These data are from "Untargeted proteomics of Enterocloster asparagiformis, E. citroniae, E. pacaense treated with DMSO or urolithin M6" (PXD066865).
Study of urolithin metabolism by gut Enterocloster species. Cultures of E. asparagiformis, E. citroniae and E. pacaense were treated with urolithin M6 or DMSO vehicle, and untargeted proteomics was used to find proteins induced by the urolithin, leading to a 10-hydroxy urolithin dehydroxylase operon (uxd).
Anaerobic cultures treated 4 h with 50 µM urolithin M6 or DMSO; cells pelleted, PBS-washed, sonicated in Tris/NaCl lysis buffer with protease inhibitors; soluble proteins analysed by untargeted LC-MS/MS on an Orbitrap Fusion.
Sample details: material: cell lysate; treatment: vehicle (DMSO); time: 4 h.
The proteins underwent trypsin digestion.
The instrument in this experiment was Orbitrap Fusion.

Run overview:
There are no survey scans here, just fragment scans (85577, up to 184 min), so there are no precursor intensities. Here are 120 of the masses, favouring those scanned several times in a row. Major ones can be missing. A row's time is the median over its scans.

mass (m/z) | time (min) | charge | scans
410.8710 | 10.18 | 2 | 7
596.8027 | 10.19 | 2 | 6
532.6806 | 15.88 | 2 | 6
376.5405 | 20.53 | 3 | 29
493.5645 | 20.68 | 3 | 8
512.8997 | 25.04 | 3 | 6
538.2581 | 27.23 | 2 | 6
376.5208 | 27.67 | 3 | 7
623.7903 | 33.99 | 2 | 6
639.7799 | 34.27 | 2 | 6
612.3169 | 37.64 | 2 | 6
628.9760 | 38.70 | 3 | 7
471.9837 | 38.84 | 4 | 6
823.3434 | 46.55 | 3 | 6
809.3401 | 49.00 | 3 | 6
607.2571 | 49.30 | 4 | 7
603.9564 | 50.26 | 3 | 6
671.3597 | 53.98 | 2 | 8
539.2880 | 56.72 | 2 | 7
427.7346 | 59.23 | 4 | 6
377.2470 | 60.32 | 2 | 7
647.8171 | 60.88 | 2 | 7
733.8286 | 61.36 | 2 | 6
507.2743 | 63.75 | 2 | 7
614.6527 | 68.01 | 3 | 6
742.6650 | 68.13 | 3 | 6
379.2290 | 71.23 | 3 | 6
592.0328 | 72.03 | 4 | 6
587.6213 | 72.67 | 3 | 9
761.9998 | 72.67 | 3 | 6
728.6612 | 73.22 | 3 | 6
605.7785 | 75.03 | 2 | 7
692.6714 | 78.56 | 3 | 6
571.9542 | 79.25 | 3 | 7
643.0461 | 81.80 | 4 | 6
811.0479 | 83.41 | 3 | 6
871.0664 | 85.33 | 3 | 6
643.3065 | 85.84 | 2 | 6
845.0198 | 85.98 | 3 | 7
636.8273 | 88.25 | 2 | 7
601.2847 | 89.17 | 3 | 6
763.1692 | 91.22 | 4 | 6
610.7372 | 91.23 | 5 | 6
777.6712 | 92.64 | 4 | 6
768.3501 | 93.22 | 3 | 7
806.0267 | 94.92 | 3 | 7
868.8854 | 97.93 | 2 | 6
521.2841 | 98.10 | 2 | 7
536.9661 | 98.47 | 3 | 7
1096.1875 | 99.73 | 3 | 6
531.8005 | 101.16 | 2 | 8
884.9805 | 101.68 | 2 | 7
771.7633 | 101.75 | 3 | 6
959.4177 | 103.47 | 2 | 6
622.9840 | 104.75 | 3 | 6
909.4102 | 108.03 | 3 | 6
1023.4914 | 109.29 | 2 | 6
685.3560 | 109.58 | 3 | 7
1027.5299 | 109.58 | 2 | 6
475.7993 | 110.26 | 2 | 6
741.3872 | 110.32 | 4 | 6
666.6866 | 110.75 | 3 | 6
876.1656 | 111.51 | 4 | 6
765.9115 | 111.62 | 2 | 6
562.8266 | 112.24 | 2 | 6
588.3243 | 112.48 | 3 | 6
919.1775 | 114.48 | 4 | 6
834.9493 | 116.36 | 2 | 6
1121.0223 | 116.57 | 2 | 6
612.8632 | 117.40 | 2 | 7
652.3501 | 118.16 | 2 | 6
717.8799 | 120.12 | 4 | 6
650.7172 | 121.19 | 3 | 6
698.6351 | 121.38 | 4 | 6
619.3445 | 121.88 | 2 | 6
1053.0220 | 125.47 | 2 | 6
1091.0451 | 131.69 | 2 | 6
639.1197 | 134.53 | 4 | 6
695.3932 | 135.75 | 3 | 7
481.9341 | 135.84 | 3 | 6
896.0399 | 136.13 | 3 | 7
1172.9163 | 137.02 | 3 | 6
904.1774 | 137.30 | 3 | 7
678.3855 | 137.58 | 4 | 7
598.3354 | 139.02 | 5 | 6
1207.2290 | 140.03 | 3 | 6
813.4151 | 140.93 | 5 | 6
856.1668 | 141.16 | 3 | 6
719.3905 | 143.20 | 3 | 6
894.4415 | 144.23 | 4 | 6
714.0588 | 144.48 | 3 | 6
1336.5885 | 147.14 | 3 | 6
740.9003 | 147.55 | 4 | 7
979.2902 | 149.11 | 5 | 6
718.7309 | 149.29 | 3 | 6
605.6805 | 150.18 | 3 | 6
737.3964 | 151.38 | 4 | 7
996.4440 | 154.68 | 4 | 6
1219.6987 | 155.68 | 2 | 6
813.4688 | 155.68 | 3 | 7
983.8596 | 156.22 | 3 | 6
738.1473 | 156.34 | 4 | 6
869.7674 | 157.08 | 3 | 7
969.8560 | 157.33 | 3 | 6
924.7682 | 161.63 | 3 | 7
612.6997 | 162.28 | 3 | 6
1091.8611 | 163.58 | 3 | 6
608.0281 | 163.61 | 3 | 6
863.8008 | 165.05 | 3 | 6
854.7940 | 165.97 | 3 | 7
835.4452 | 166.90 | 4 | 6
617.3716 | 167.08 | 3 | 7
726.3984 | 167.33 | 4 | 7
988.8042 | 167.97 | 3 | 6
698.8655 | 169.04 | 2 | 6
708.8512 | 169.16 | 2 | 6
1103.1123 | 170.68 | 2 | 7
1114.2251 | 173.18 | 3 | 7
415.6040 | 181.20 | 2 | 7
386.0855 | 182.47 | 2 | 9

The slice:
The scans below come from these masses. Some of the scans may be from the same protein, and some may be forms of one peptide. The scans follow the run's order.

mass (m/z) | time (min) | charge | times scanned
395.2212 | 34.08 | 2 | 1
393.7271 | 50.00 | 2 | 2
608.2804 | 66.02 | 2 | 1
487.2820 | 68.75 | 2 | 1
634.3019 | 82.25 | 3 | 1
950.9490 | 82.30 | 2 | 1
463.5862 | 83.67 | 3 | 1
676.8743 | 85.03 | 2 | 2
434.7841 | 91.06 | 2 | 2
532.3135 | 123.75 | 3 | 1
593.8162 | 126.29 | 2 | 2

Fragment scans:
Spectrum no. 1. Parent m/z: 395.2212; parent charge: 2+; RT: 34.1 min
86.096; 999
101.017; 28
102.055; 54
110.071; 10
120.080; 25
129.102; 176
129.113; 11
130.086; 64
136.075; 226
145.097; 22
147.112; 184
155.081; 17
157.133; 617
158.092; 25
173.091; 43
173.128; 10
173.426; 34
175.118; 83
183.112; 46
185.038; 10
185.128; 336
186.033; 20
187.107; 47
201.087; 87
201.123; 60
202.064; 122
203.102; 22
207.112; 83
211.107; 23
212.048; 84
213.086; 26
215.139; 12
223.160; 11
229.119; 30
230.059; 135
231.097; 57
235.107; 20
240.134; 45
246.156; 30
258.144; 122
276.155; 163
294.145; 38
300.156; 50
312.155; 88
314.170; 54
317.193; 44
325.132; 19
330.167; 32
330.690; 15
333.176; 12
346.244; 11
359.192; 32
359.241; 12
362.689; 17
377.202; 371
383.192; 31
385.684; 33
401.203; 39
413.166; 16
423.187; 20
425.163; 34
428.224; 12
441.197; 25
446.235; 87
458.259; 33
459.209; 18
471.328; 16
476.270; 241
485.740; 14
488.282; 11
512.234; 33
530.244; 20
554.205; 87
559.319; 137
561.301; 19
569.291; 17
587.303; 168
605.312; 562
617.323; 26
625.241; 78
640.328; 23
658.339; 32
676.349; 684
Fragment matches: 147.112 [y1+ +K], 276.155 [y2+ +E], 377.202 [y3+ +T], 476.270 [y4+ +V], 605.312 [y5+ +E], 676.349 [y6+ +A], 185.128 [b2+ +LA], 314.170 [b3+ +E], 129.102 [y1-H2O+], 130.086 [y1-NH3+], 258.144 [y2-H2O+], 359.192 [y3-H2O+], 458.259 [y4-H2O+], 587.303 [y5-H2O+], 658.339 [y6-H2O+], 330.167 [y6-NH3++], 157.133 [a2+], 173.091 [internal AE-CO], 173.128 [internal VT-CO], 183.112 [internal VT-H2O], 201.087 [internal AE], 201.123 [internal VT], 203.102 [internal TE-CO], 211.107 [internal EV-H2O], 213.086 [internal TE-H2O], 229.119 [internal EV], 231.097 [internal TE], 300.156 [internal AEV], 401.203 [internal AEVT], 459.209 [internal EVTE], 86.096 [immonium L/I], 102.055 [immonium E]
Proposed sequence: LAEVTEK - 0.99
Protein: Glutamine synthetase III (WMQ36_03220, A0ABV1D2E9, Enterocloster hominis)

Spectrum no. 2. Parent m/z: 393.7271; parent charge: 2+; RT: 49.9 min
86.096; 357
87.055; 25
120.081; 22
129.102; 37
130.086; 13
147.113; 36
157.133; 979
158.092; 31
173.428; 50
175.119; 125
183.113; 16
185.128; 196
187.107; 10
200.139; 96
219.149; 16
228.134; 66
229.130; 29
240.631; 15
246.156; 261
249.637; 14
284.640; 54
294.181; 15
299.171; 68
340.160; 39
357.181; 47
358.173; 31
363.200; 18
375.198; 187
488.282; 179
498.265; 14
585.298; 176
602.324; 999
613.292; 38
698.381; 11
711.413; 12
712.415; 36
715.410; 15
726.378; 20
Fragment matches: 175.119 [y1+ +R], 246.156 [y2+ +A], 375.198 [y3+ +E], 488.282 [y4+ +I], 602.324 [y5+ +N], 715.410 [y6+ +I], 185.128 [b2+ +AI], 299.171 [b3+ +N], 158.092 [y1-NH3+], 229.130 [y2-NH3+], 358.173 [y3-NH3+], 585.298 [y5-NH3+], 698.381 [y6-NH3+], 157.133 [a2+], 200.139 [internal IN-CO], 228.134 [internal IN], 86.096 [immonium L/I], 87.055 [immonium N]
Proposed sequence: AINIEAR - 0.99
Protein: Glutamine synthetase III (WMQ36_03220, A0ABV1D2E9, Enterocloster hominis)

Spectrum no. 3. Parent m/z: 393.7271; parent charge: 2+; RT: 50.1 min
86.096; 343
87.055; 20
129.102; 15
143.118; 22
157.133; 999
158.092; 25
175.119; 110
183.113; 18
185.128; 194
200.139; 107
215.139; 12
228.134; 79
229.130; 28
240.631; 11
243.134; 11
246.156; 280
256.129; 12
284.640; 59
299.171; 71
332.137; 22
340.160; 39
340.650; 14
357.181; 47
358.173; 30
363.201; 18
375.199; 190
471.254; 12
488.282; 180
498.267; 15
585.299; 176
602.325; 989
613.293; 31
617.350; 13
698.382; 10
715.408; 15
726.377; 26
The same precursor as scan 2 and at about the same time. Recurring here: scan 2's b2+, b3+, y1+, y2+, y3+, y4+, y5+ and y6+.
Fragment matches: 175.119 [y1+ +R], 246.156 [y2+ +A], 375.199 [y3+ +E], 488.282 [y4+ +I], 602.325 [y5+ +N], 715.408 [y6+ +I], 185.128 [b2+ +AI], 299.171 [b3+ +N], 158.092 [y1-NH3+], 229.130 [y2-NH3+], 358.173 [y3-NH3+], 471.254 [y4-NH3+], 585.299 [y5-NH3+], 698.382 [y6-NH3+], 157.133 [a2+], 200.139 [internal IN-CO], 215.139 [internal IE-CO], 228.134 [internal IN], 243.134 [internal IE], 86.096 [immonium L/I], 87.055 [immonium N]
Proposed sequence: AINIEAR - 0.99
Protein: Glutamine synthetase III (WMQ36_03220, A0ABV1D2E9, Enterocloster hominis)

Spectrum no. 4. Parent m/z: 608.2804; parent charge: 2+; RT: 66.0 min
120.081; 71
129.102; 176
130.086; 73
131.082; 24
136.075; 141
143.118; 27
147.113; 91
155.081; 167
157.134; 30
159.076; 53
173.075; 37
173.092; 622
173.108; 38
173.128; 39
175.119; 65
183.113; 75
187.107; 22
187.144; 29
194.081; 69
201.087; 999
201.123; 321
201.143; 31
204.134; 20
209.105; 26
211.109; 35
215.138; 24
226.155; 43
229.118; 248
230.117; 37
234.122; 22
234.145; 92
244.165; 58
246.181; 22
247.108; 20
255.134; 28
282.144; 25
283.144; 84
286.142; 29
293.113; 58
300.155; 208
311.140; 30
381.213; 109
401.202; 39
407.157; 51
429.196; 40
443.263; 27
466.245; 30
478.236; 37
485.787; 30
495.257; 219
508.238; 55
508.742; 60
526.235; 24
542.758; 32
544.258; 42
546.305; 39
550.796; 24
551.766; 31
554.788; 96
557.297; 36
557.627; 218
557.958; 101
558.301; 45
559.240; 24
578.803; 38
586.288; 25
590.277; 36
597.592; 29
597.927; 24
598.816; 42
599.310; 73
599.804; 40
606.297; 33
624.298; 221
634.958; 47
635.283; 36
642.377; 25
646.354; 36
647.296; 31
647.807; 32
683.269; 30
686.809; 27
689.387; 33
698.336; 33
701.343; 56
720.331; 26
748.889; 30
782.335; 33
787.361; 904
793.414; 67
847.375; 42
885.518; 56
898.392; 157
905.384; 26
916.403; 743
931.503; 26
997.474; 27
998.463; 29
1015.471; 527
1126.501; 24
Fragment matches: 147.113 [y1+ +K], 234.145 [y2+ +S], 381.213 [y3+ +F], 495.257 [y4+ +N], 624.298 [y5+ +E], 787.361 [y6+ +Y], 916.403 [y7+ +E], 1015.471 [y8+ +V], 508.238 [y8++], 201.087 [b2+ +AE], 300.155 [b3+ +V], 429.196 [b4+ +E], 129.102 [y1-H2O+], 130.086 [y1-NH3+], 898.392 [y7-H2O+], 1126.501 [y9-H2O+], 282.144 [b3-H2O+], 173.092 [a2+], 401.202 [a4+], 201.123 [internal EV-CO], 211.109 [internal EV-H2O], 229.118 [internal EV], 293.113 [internal EY], 407.157 [internal YEN], 120.081 [immonium F], 136.075 [immonium Y], 508.742 [y8++ isotope]
Proposed sequence: AEVEYENFSK - 0.99
Protein: Glutamine synthetase III (WMQ36_03220, A0ABV1D2E9, Enterocloster hominis)

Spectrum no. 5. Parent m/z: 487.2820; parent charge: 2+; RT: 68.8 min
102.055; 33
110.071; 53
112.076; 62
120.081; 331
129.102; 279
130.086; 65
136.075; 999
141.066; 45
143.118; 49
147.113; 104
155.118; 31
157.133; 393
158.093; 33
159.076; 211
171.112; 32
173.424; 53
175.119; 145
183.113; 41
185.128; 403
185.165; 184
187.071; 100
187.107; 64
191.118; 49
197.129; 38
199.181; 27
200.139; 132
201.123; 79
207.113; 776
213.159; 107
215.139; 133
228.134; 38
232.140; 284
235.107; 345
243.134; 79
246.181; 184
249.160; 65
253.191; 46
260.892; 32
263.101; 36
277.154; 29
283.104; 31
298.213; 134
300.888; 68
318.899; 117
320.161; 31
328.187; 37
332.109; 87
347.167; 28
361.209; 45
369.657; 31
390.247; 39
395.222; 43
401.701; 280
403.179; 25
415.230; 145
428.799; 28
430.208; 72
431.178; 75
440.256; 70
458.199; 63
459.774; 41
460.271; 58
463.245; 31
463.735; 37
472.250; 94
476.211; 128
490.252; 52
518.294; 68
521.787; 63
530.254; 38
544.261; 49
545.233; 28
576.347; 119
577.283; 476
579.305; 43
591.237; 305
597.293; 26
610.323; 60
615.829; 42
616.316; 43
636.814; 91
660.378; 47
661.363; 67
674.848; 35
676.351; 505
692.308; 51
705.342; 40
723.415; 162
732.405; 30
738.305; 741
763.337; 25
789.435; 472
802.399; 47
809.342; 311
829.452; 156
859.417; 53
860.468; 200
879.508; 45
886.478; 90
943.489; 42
Fragment matches: 147.113 [y1+ +K], 246.181 [y2+ +V], 361.209 [y3+ +D], 490.252 [y4+ +E], 577.283 [y5+ +S], 676.351 [y6+ +V], 789.435 [y7+ +I], 395.222 [y7++], 860.468 [y8+ +A], 185.128 [b2+ +LA], 298.213 [b3+ +I], 129.102 [y1-H2O+], 130.086 [y1-NH3+], 157.133 [a2+], 332.109 [internal SED], 431.178 [internal VSED], 102.055 [immonium E]
Proposed sequence: LAIVSEDVK - 0.99
Protein: Holliday junction branch migration complex subunit RuvA (ruvA, A0A3E2VBC2, Enterocloster citroniae)

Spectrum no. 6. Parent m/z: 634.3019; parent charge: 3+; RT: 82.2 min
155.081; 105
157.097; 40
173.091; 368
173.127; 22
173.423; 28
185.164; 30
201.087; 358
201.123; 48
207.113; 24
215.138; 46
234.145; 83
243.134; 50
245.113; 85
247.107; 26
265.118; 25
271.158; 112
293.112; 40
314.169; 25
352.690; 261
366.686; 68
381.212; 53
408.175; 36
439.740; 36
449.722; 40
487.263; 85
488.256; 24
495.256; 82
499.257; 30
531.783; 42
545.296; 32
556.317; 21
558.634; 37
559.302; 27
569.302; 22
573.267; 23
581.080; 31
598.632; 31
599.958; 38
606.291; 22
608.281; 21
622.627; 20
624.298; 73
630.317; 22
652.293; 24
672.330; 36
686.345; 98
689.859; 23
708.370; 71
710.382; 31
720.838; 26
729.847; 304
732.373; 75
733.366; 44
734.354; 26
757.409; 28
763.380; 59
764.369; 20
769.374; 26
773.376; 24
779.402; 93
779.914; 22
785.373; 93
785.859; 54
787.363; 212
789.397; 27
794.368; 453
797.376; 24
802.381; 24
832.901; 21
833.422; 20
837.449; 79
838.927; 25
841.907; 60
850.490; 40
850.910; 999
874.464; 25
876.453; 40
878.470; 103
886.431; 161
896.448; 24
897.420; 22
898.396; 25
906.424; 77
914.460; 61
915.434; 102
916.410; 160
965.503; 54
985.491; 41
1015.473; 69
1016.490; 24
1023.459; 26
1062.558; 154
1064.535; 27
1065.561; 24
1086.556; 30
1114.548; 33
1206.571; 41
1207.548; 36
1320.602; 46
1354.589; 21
Against scan 4, the neutral mass is about 685.34 Da heavier. Recurring here: that scan's b2+, y2+, y3+, y4+, y5+, y6+, y7+ and y8+. Shifted by that mass, divided by the ion's charge: scan 4's b3+ to 985.491 (b9+ here), b4+ to 1114.548 (b10+ here), y8++ to 850.910 (y14++ here).
Fragment matches: 234.145 [y2+ +SK], 381.212 [y3+ +F], 495.256 [y4+ +N], 624.298 [y5+ +E], 787.363 [y6+ +Y], 916.410 [y7+ +E], 1015.473 [y8+ +V], 608.281 [y10++ +AE], 729.847 [y12++ +SR], 794.368 [y13++ +E], 850.910 [y14++ +L], 915.434 [y15++ +E], 201.087 [b2+ +AE], 314.169 [b3+ +L], 686.345 [b6+ +ESR], 886.431 [b8+ +AE], 985.491 [b9+ +V], 1114.548 [b10+ +E], 606.291 [y5-H2O+], 898.396 [y7-H2O+], 720.838 [y12-H2O++], 785.373 [y13-H2O++], 785.859 [y13-NH3++], 841.907 [y14-H2O++], 906.424 [y15-H2O++], 173.091 [a2+], 215.138 [internal EL-CO], 243.134 [internal EL], 265.118 [internal EY-CO], 293.112 [internal EY]
Proposed sequence: AELESRAEVEYENFSK - 0.99
Protein: Glutamine synthetase III (WMQ36_03220, A0ABV1D2E9, Enterocloster hominis)

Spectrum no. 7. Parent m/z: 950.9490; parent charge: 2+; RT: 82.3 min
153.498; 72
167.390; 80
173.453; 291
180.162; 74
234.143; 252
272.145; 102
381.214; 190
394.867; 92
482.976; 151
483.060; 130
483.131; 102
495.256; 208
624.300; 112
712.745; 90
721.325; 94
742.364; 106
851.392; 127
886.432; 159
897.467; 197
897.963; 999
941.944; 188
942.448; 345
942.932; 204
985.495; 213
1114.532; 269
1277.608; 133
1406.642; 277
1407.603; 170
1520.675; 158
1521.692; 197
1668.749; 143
The same neutral mass as scan 6, at another charge and at about the same time. Recurring here: that scan's b8+, b9+, b10+, y2+, y3+, y4+ and y5+.
Fragment matches: 234.143 [y2+ +SK], 381.214 [y3+ +F], 495.256 [y4+ +N], 624.300 [y5+ +E], 886.432 [b8+], 985.495 [b9+ +V], 1114.532 [b10+ +E], 1277.608 [b11+ +Y], 1406.642 [b12+ +E], 1520.675 [b13+ +N], 721.325 [y12-NH3++], 941.944 [prec-H2O++], 942.448 [prec-NH3++]
Proposed sequence: AELESRAEVEYENFSK - 0.90
Protein: Glutamine synthetase III (WMQ36_03220, A0ABV1D2E9, Enterocloster hominis)

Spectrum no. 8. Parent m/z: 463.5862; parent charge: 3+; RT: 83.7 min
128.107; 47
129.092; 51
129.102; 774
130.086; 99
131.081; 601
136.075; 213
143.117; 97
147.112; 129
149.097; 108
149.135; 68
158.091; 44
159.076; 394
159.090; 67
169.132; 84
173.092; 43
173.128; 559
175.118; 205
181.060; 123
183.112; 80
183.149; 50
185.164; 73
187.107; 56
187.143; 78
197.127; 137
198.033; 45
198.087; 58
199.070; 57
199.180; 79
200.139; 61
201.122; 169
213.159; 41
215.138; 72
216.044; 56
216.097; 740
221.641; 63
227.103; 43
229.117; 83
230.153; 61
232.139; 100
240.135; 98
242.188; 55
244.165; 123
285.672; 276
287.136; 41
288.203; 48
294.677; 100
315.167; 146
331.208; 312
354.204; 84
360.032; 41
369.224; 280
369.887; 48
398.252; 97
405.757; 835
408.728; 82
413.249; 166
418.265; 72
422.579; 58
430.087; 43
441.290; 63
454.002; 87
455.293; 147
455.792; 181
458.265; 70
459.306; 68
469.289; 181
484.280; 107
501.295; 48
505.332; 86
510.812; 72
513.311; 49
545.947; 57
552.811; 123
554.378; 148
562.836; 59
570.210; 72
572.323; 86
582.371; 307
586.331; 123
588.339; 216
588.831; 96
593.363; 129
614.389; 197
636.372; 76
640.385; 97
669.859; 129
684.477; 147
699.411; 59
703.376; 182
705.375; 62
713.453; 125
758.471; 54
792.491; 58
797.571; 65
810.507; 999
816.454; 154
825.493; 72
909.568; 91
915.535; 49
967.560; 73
Fragment matches: nothing assigned
Proposed sequence: unidentified

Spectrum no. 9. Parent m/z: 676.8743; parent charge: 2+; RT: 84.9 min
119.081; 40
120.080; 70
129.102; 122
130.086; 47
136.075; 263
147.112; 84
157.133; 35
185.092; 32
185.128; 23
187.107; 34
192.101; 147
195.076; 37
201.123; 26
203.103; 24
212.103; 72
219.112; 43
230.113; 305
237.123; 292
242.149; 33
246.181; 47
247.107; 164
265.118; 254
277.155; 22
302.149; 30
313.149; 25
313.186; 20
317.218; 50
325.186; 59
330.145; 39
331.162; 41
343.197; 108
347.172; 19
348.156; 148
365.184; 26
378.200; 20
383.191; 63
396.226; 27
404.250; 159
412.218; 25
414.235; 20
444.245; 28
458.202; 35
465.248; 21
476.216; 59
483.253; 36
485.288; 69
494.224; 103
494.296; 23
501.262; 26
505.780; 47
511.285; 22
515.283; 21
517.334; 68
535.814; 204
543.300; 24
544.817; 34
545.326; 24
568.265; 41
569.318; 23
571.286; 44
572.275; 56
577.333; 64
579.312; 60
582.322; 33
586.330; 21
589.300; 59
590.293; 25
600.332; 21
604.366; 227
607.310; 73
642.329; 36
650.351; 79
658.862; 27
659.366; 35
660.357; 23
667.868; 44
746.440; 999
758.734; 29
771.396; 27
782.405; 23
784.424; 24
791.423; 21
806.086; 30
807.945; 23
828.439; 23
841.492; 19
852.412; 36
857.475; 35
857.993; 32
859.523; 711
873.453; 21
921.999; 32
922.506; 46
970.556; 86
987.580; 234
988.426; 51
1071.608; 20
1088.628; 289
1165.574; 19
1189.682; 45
Fragment matches: 147.112 [y1+ +K], 246.181 [y2+ +V], 317.218 [y3+ +A], 404.250 [y4+ +S], 517.334 [y5+ +I], 604.366 [y6+ +S], 746.440 [y8+ +AA], 859.523 [y9+ +L], 987.580 [y10+ +Q], 494.296 [y10++], 1088.628 [y11+ +T], 544.817 [y11++], 1189.682 [y12+ +T], 265.118 [b2+ +YT], 494.224 [b4+ +TQ], 607.310 [b5+ +L], 129.102 [y1-H2O+], 130.086 [y1-NH3+], 970.556 [y10-NH3+], 485.288 [y10-H2O++], 1071.608 [y11-NH3+], 535.814 [y11-H2O++], 247.107 [b2-H2O+], 348.156 [b3-H2O+], 476.216 [b4-H2O+], 589.300 [b5-H2O+], 237.123 [a2+], 579.312 [a5+], 667.868 [prec-H2O++], 157.133 [internal LA-CO], 185.092 [internal TT-H2O], 185.128 [internal LA], 201.123 [internal SI], 203.103 [internal TT], 212.103 [internal TQ-H2O], 230.113 [internal TQ], 242.149 [internal QL], 313.149 [internal TTQ-H2O], 313.186 [internal QLA], 325.186 [internal TQL-H2O], 331.162 [internal TTQ], 343.197 [internal TQL], 414.235 [internal TQLA], 444.245 [internal TTQL], 136.075 [immonium Y]
Proposed sequence: YTTQLAASISAVK - 0.99
Protein: Glutamine synthetase III (WMQ36_03220, A0ABV1D2E9, Enterocloster hominis)

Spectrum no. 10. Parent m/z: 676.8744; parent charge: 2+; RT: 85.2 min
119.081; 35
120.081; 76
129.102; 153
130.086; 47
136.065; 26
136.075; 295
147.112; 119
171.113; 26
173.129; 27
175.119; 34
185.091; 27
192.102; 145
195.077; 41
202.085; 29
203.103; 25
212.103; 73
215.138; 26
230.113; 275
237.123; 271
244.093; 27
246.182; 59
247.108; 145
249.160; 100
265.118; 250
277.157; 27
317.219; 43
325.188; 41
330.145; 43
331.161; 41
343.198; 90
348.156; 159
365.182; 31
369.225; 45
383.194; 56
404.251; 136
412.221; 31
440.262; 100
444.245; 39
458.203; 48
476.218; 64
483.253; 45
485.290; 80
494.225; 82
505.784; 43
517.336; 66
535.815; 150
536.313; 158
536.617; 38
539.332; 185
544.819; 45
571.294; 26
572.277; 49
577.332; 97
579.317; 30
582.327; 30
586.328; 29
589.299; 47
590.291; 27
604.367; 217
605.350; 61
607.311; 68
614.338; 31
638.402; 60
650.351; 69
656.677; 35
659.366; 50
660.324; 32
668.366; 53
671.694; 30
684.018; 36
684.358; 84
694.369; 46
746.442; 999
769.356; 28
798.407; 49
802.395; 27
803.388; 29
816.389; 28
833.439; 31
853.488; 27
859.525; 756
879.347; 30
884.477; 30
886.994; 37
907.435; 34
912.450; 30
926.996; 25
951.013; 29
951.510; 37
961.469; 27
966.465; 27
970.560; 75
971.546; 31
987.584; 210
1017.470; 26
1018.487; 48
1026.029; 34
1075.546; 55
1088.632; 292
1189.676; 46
Same precursor as scan 9 and at about the same time. Shared peaks include scan 9's y5+, y6+, y8+, y9+, y10+, y11+, y11++ and y12+.
Fragment matches: 147.112 [y1+ +K], 246.182 [y2+ +V], 317.219 [y3+ +A], 404.251 [y4+ +S], 517.336 [y5+ +I], 604.367 [y6+ +S], 746.442 [y8+ +AA], 859.525 [y9+ +L], 987.584 [y10+ +Q], 1088.632 [y11+ +T], 544.819 [y11++], 1189.676 [y12+ +T], 265.118 [b2+ +YT], 494.225 [b4+ +TQ], 607.311 [b5+ +L], 129.102 [y1-H2O+], 130.086 [y1-NH3+], 970.560 [y10-NH3+], 485.290 [y10-H2O++], 535.815 [y11-H2O++], 247.108 [b2-H2O+], 348.156 [b3-H2O+], 476.218 [b4-H2O+], 589.299 [b5-H2O+], 237.123 [a2+], 579.317 [a5+], 668.366 [prec-NH3++], 171.113 [internal AV], 185.091 [internal TT-H2O], 203.103 [internal TT], 212.103 [internal TQ-H2O], 230.113 [internal TQ], 325.188 [internal TQL-H2O], 331.161 [internal TTQ], 343.198 [internal TQL], 444.245 [internal TTQL], 136.075 [immonium Y], 536.313 [y11-H2O++ isotope]
Proposed sequence: YTTQLAASISAVK - 0.99
Protein: Glutamine synthetase III (WMQ36_03220, A0ABV1D2E9, Enterocloster hominis)

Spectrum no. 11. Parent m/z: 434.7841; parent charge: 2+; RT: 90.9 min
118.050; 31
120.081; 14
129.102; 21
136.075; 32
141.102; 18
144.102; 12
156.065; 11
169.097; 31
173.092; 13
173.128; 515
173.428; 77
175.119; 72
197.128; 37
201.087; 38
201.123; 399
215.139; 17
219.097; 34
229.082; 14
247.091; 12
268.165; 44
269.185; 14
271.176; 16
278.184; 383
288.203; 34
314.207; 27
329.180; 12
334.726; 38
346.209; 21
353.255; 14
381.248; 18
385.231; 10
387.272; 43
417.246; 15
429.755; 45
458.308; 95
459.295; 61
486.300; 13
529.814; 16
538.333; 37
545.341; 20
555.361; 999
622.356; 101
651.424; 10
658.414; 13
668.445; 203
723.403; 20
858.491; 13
Fragment matches: 175.119 [y1+ +R], 288.203 [y2+ +I], 387.272 [y3+ +V], 458.308 [y4+ +A], 555.361 [y5+ +P], 278.184 [y5++], 668.445 [y6+ +I], 334.726 [y6++], 201.123 [b2+ +SI], 314.207 [b3+ +I], 271.176 [y2-NH3+], 538.333 [y5-NH3+], 651.424 [y6-NH3+], 173.128 [a2+], 141.102 [internal PA-CO], 169.097 [internal PA], 268.165 [internal PAV], 381.248 [internal IPAV]
Proposed sequence: SIIPAVIR - 0.99
Protein: Glutamine synthetase III (WMQ36_03220, A0ABV1D2E9, Enterocloster hominis)

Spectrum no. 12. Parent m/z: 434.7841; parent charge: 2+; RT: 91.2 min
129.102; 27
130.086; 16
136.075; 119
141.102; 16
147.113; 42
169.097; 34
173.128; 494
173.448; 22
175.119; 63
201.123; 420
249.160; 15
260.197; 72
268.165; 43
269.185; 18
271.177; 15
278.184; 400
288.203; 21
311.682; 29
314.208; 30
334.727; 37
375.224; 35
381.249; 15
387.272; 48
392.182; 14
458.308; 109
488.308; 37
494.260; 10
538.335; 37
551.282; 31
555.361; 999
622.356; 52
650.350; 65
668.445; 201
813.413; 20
The same precursor as scan 11 and at about the same time. The peaks in common include that scan's y1+, y2+, y3+, y4+, y5+, y5++, y6+ and y6++.
Fragment matches: 175.119 [y1+ +R], 288.203 [y2+ +I], 387.272 [y3+ +V], 458.308 [y4+ +A], 555.361 [y5+ +P], 278.184 [y5++], 668.445 [y6+ +I], 334.727 [y6++], 201.123 [b2+ +SI], 314.208 [b3+ +I], 271.177 [y2-NH3+], 538.335 [y5-NH3+], 173.128 [a2+], 141.102 [internal PA-CO], 169.097 [internal PA], 268.165 [internal PAV], 381.249 [internal IPAV]
Proposed sequence: SIIPAVIR - 0.99
Protein: Glutamine synthetase III (WMQ36_03220, A0ABV1D2E9, Enterocloster hominis)

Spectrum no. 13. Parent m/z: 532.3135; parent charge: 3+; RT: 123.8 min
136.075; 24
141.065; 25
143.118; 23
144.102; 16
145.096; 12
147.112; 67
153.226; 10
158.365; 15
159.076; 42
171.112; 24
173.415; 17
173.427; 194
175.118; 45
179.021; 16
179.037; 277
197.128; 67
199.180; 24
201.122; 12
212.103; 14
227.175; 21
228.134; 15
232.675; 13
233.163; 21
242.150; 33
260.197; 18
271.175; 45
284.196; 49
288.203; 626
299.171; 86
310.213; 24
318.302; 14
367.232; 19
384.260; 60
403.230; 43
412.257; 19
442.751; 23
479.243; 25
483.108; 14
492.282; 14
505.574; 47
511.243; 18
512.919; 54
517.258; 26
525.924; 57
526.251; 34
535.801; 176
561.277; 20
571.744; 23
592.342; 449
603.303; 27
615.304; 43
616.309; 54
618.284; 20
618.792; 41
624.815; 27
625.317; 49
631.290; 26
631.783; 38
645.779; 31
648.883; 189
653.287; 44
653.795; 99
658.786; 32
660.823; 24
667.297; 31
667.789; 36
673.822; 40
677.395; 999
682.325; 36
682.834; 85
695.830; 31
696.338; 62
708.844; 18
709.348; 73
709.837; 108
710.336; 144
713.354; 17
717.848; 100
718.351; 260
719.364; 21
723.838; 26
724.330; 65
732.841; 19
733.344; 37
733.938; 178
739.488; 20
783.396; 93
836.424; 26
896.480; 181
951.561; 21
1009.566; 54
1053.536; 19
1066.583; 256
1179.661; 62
Fragment matches: 175.118 [y1+ +R], 288.203 [y2+ +L], 403.230 [y3+ +D], 615.304 [y5+ +PD], 442.751 [y7++ +LR], 492.282 [y8++ +V], 535.801 [y9++ +S], 592.342 [y10++ +L], 648.883 [y11++ +I], 677.395 [y12++ +G], 733.938 [y13++ +L], 242.150 [b3+ +GAL], 299.171 [b4+ +G], 412.257 [b5+ +I], 271.175 [y2-NH3+], 384.260 [a5+], 143.118 [internal LG-CO], 171.112 [internal LG], 199.180 [internal IL-CO], 201.122 [internal LS], 227.175 [internal IL], 284.196 [internal LGI]
Proposed sequence: GALGILSVLRPDDLR - 0.99
Protein: Holliday junction branch migration complex subunit RuvA (ruvA, A0A3E2VBC2, Enterocloster citroniae)

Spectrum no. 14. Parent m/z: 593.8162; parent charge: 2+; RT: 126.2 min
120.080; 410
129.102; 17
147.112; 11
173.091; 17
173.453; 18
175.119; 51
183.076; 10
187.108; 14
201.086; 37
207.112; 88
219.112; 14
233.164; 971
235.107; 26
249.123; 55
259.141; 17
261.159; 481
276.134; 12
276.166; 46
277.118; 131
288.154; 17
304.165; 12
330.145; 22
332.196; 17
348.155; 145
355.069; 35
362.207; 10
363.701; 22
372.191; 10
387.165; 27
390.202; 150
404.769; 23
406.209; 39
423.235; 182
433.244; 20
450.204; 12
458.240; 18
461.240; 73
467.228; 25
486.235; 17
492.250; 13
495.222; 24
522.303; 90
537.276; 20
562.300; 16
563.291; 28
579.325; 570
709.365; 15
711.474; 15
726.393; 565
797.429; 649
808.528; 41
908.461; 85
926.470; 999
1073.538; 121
Fragment matches: 175.119 [y1+ +R], 276.166 [y2+ +T], 423.235 [y3+ +F], 522.303 [y4+ +V], 579.325 [y5+ +G], 726.393 [y6+ +F], 363.701 [y6++], 797.429 [y7+ +A], 926.470 [y8+ +E], 1073.538 [y9+ +F], 537.276 [y9++], 261.159 [b2+ +LF], 390.202 [b3+ +E], 461.240 [b4+ +A], 259.141 [y2-NH3+], 406.209 [y3-NH3+], 562.300 [y5-NH3+], 709.365 [y6-NH3+], 908.461 [y8-H2O+], 372.191 [b3-H2O+], 233.164 [a2+], 362.207 [a3+], 433.244 [a4+], 173.091 [internal EA-CO], 183.076 [internal EA-H2O], 201.086 [internal EA], 219.112 [internal AF], 249.123 [internal FT], 276.134 [internal AFG], 277.118 [internal FE], 304.165 [internal FGV], 330.145 [internal FEA-H2O], 348.155 [internal FEA], 495.222 [internal FEAF], 120.080 [immonium F]
Proposed sequence: LFEAFGVFTR - 0.99
Protein: Glutamine synthetase III (WMQ36_03220, A0ABV1D2E9, Enterocloster hominis)

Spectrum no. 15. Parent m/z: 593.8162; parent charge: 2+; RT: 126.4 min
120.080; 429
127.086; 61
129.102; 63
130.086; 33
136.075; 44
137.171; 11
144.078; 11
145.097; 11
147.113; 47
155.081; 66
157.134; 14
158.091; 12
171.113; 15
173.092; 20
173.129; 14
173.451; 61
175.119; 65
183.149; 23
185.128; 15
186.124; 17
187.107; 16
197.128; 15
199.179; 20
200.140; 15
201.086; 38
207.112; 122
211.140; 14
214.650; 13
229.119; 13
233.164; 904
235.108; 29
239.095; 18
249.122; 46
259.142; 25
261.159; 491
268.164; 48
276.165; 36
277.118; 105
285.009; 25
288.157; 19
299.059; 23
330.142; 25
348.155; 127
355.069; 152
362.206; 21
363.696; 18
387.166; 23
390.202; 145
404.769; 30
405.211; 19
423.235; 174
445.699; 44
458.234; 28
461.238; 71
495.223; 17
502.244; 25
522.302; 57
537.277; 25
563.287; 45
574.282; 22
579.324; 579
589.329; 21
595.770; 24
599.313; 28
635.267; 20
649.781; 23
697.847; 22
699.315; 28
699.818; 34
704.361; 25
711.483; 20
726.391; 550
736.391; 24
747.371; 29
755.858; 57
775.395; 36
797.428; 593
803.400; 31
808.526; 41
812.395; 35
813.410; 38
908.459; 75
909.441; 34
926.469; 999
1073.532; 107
The same precursor as scan 14 and at about the same time. Recurring here: that scan's y4+, y5+, y6+, y6++, y7+, y8+, y9+ and y9++.
Fragment matches: 175.119 [y1+ +R], 276.165 [y2+ +T], 423.235 [y3+ +F], 522.302 [y4+ +V], 579.324 [y5+ +G], 726.391 [y6+ +F], 363.696 [y6++], 797.428 [y7+ +A], 926.469 [y8+ +E], 1073.532 [y9+ +F], 537.277 [y9++], 261.159 [b2+ +LF], 390.202 [b3+ +E], 461.238 [b4+ +A], 158.091 [y1-NH3+], 259.142 [y2-NH3+], 908.459 [y8-H2O+], 909.441 [y8-NH3+], 233.164 [a2+], 362.206 [a3+], 173.092 [internal EA-CO], 201.086 [internal EA], 249.122 [internal FT], 277.118 [internal FE], 330.142 [internal FEA-H2O], 348.155 [internal FEA], 405.211 [internal GVFT], 495.223 [internal FEAF], 120.080 [immonium F]
Proposed sequence: LFEAFGVFTR - 0.99
Protein: Glutamine synthetase III (WMQ36_03220, A0ABV1D2E9, Enterocloster hominis)

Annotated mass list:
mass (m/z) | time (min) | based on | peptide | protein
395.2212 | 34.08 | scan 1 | LAEVTEK | Glutamine synthetase III (A0ABV1D2E9)
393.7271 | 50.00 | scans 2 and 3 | AINIEAR | Glutamine synthetase III (A0ABV1D2E9)
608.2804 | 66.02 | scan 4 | AEVEYENFSK | Glutamine synthetase III (A0ABV1D2E9)
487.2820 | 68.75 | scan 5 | LAIVSEDVK | ruvA
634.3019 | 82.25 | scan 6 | AELESRAEVEYENFSK | Glutamine synthetase III (A0ABV1D2E9)
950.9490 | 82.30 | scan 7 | AELESRAEVEYENFSK | Glutamine synthetase III (A0ABV1D2E9)
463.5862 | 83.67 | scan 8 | unlabelled | -
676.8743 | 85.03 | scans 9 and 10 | YTTQLAASISAVK | Glutamine synthetase III (A0ABV1D2E9)
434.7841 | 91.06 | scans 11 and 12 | SIIPAVIR | Glutamine synthetase III (A0ABV1D2E9)
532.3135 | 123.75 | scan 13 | GALGILSVLRPDDLR | ruvA
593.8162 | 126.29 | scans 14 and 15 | LFEAFGVFTR | Glutamine synthetase III (A0ABV1D2E9)

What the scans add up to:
- Scans 1, 2, 3, 4, 6, 7, 9, 10, 11, 12, 14 and 15: 7 peptides of Glutamine synthetase III (WMQ36_03220, A0ABV1D2E9, Enterocloster hominis). These scans cover residues 552-584, 593-613 and 645-651 of its 704 residues.
- Scans 5 and 13: 2 peptides of Holliday junction branch migration complex subunit RuvA (ruvA, A0A3E2VBC2, Enterocloster citroniae). These scans cover residues 85-108 of its 209 residues.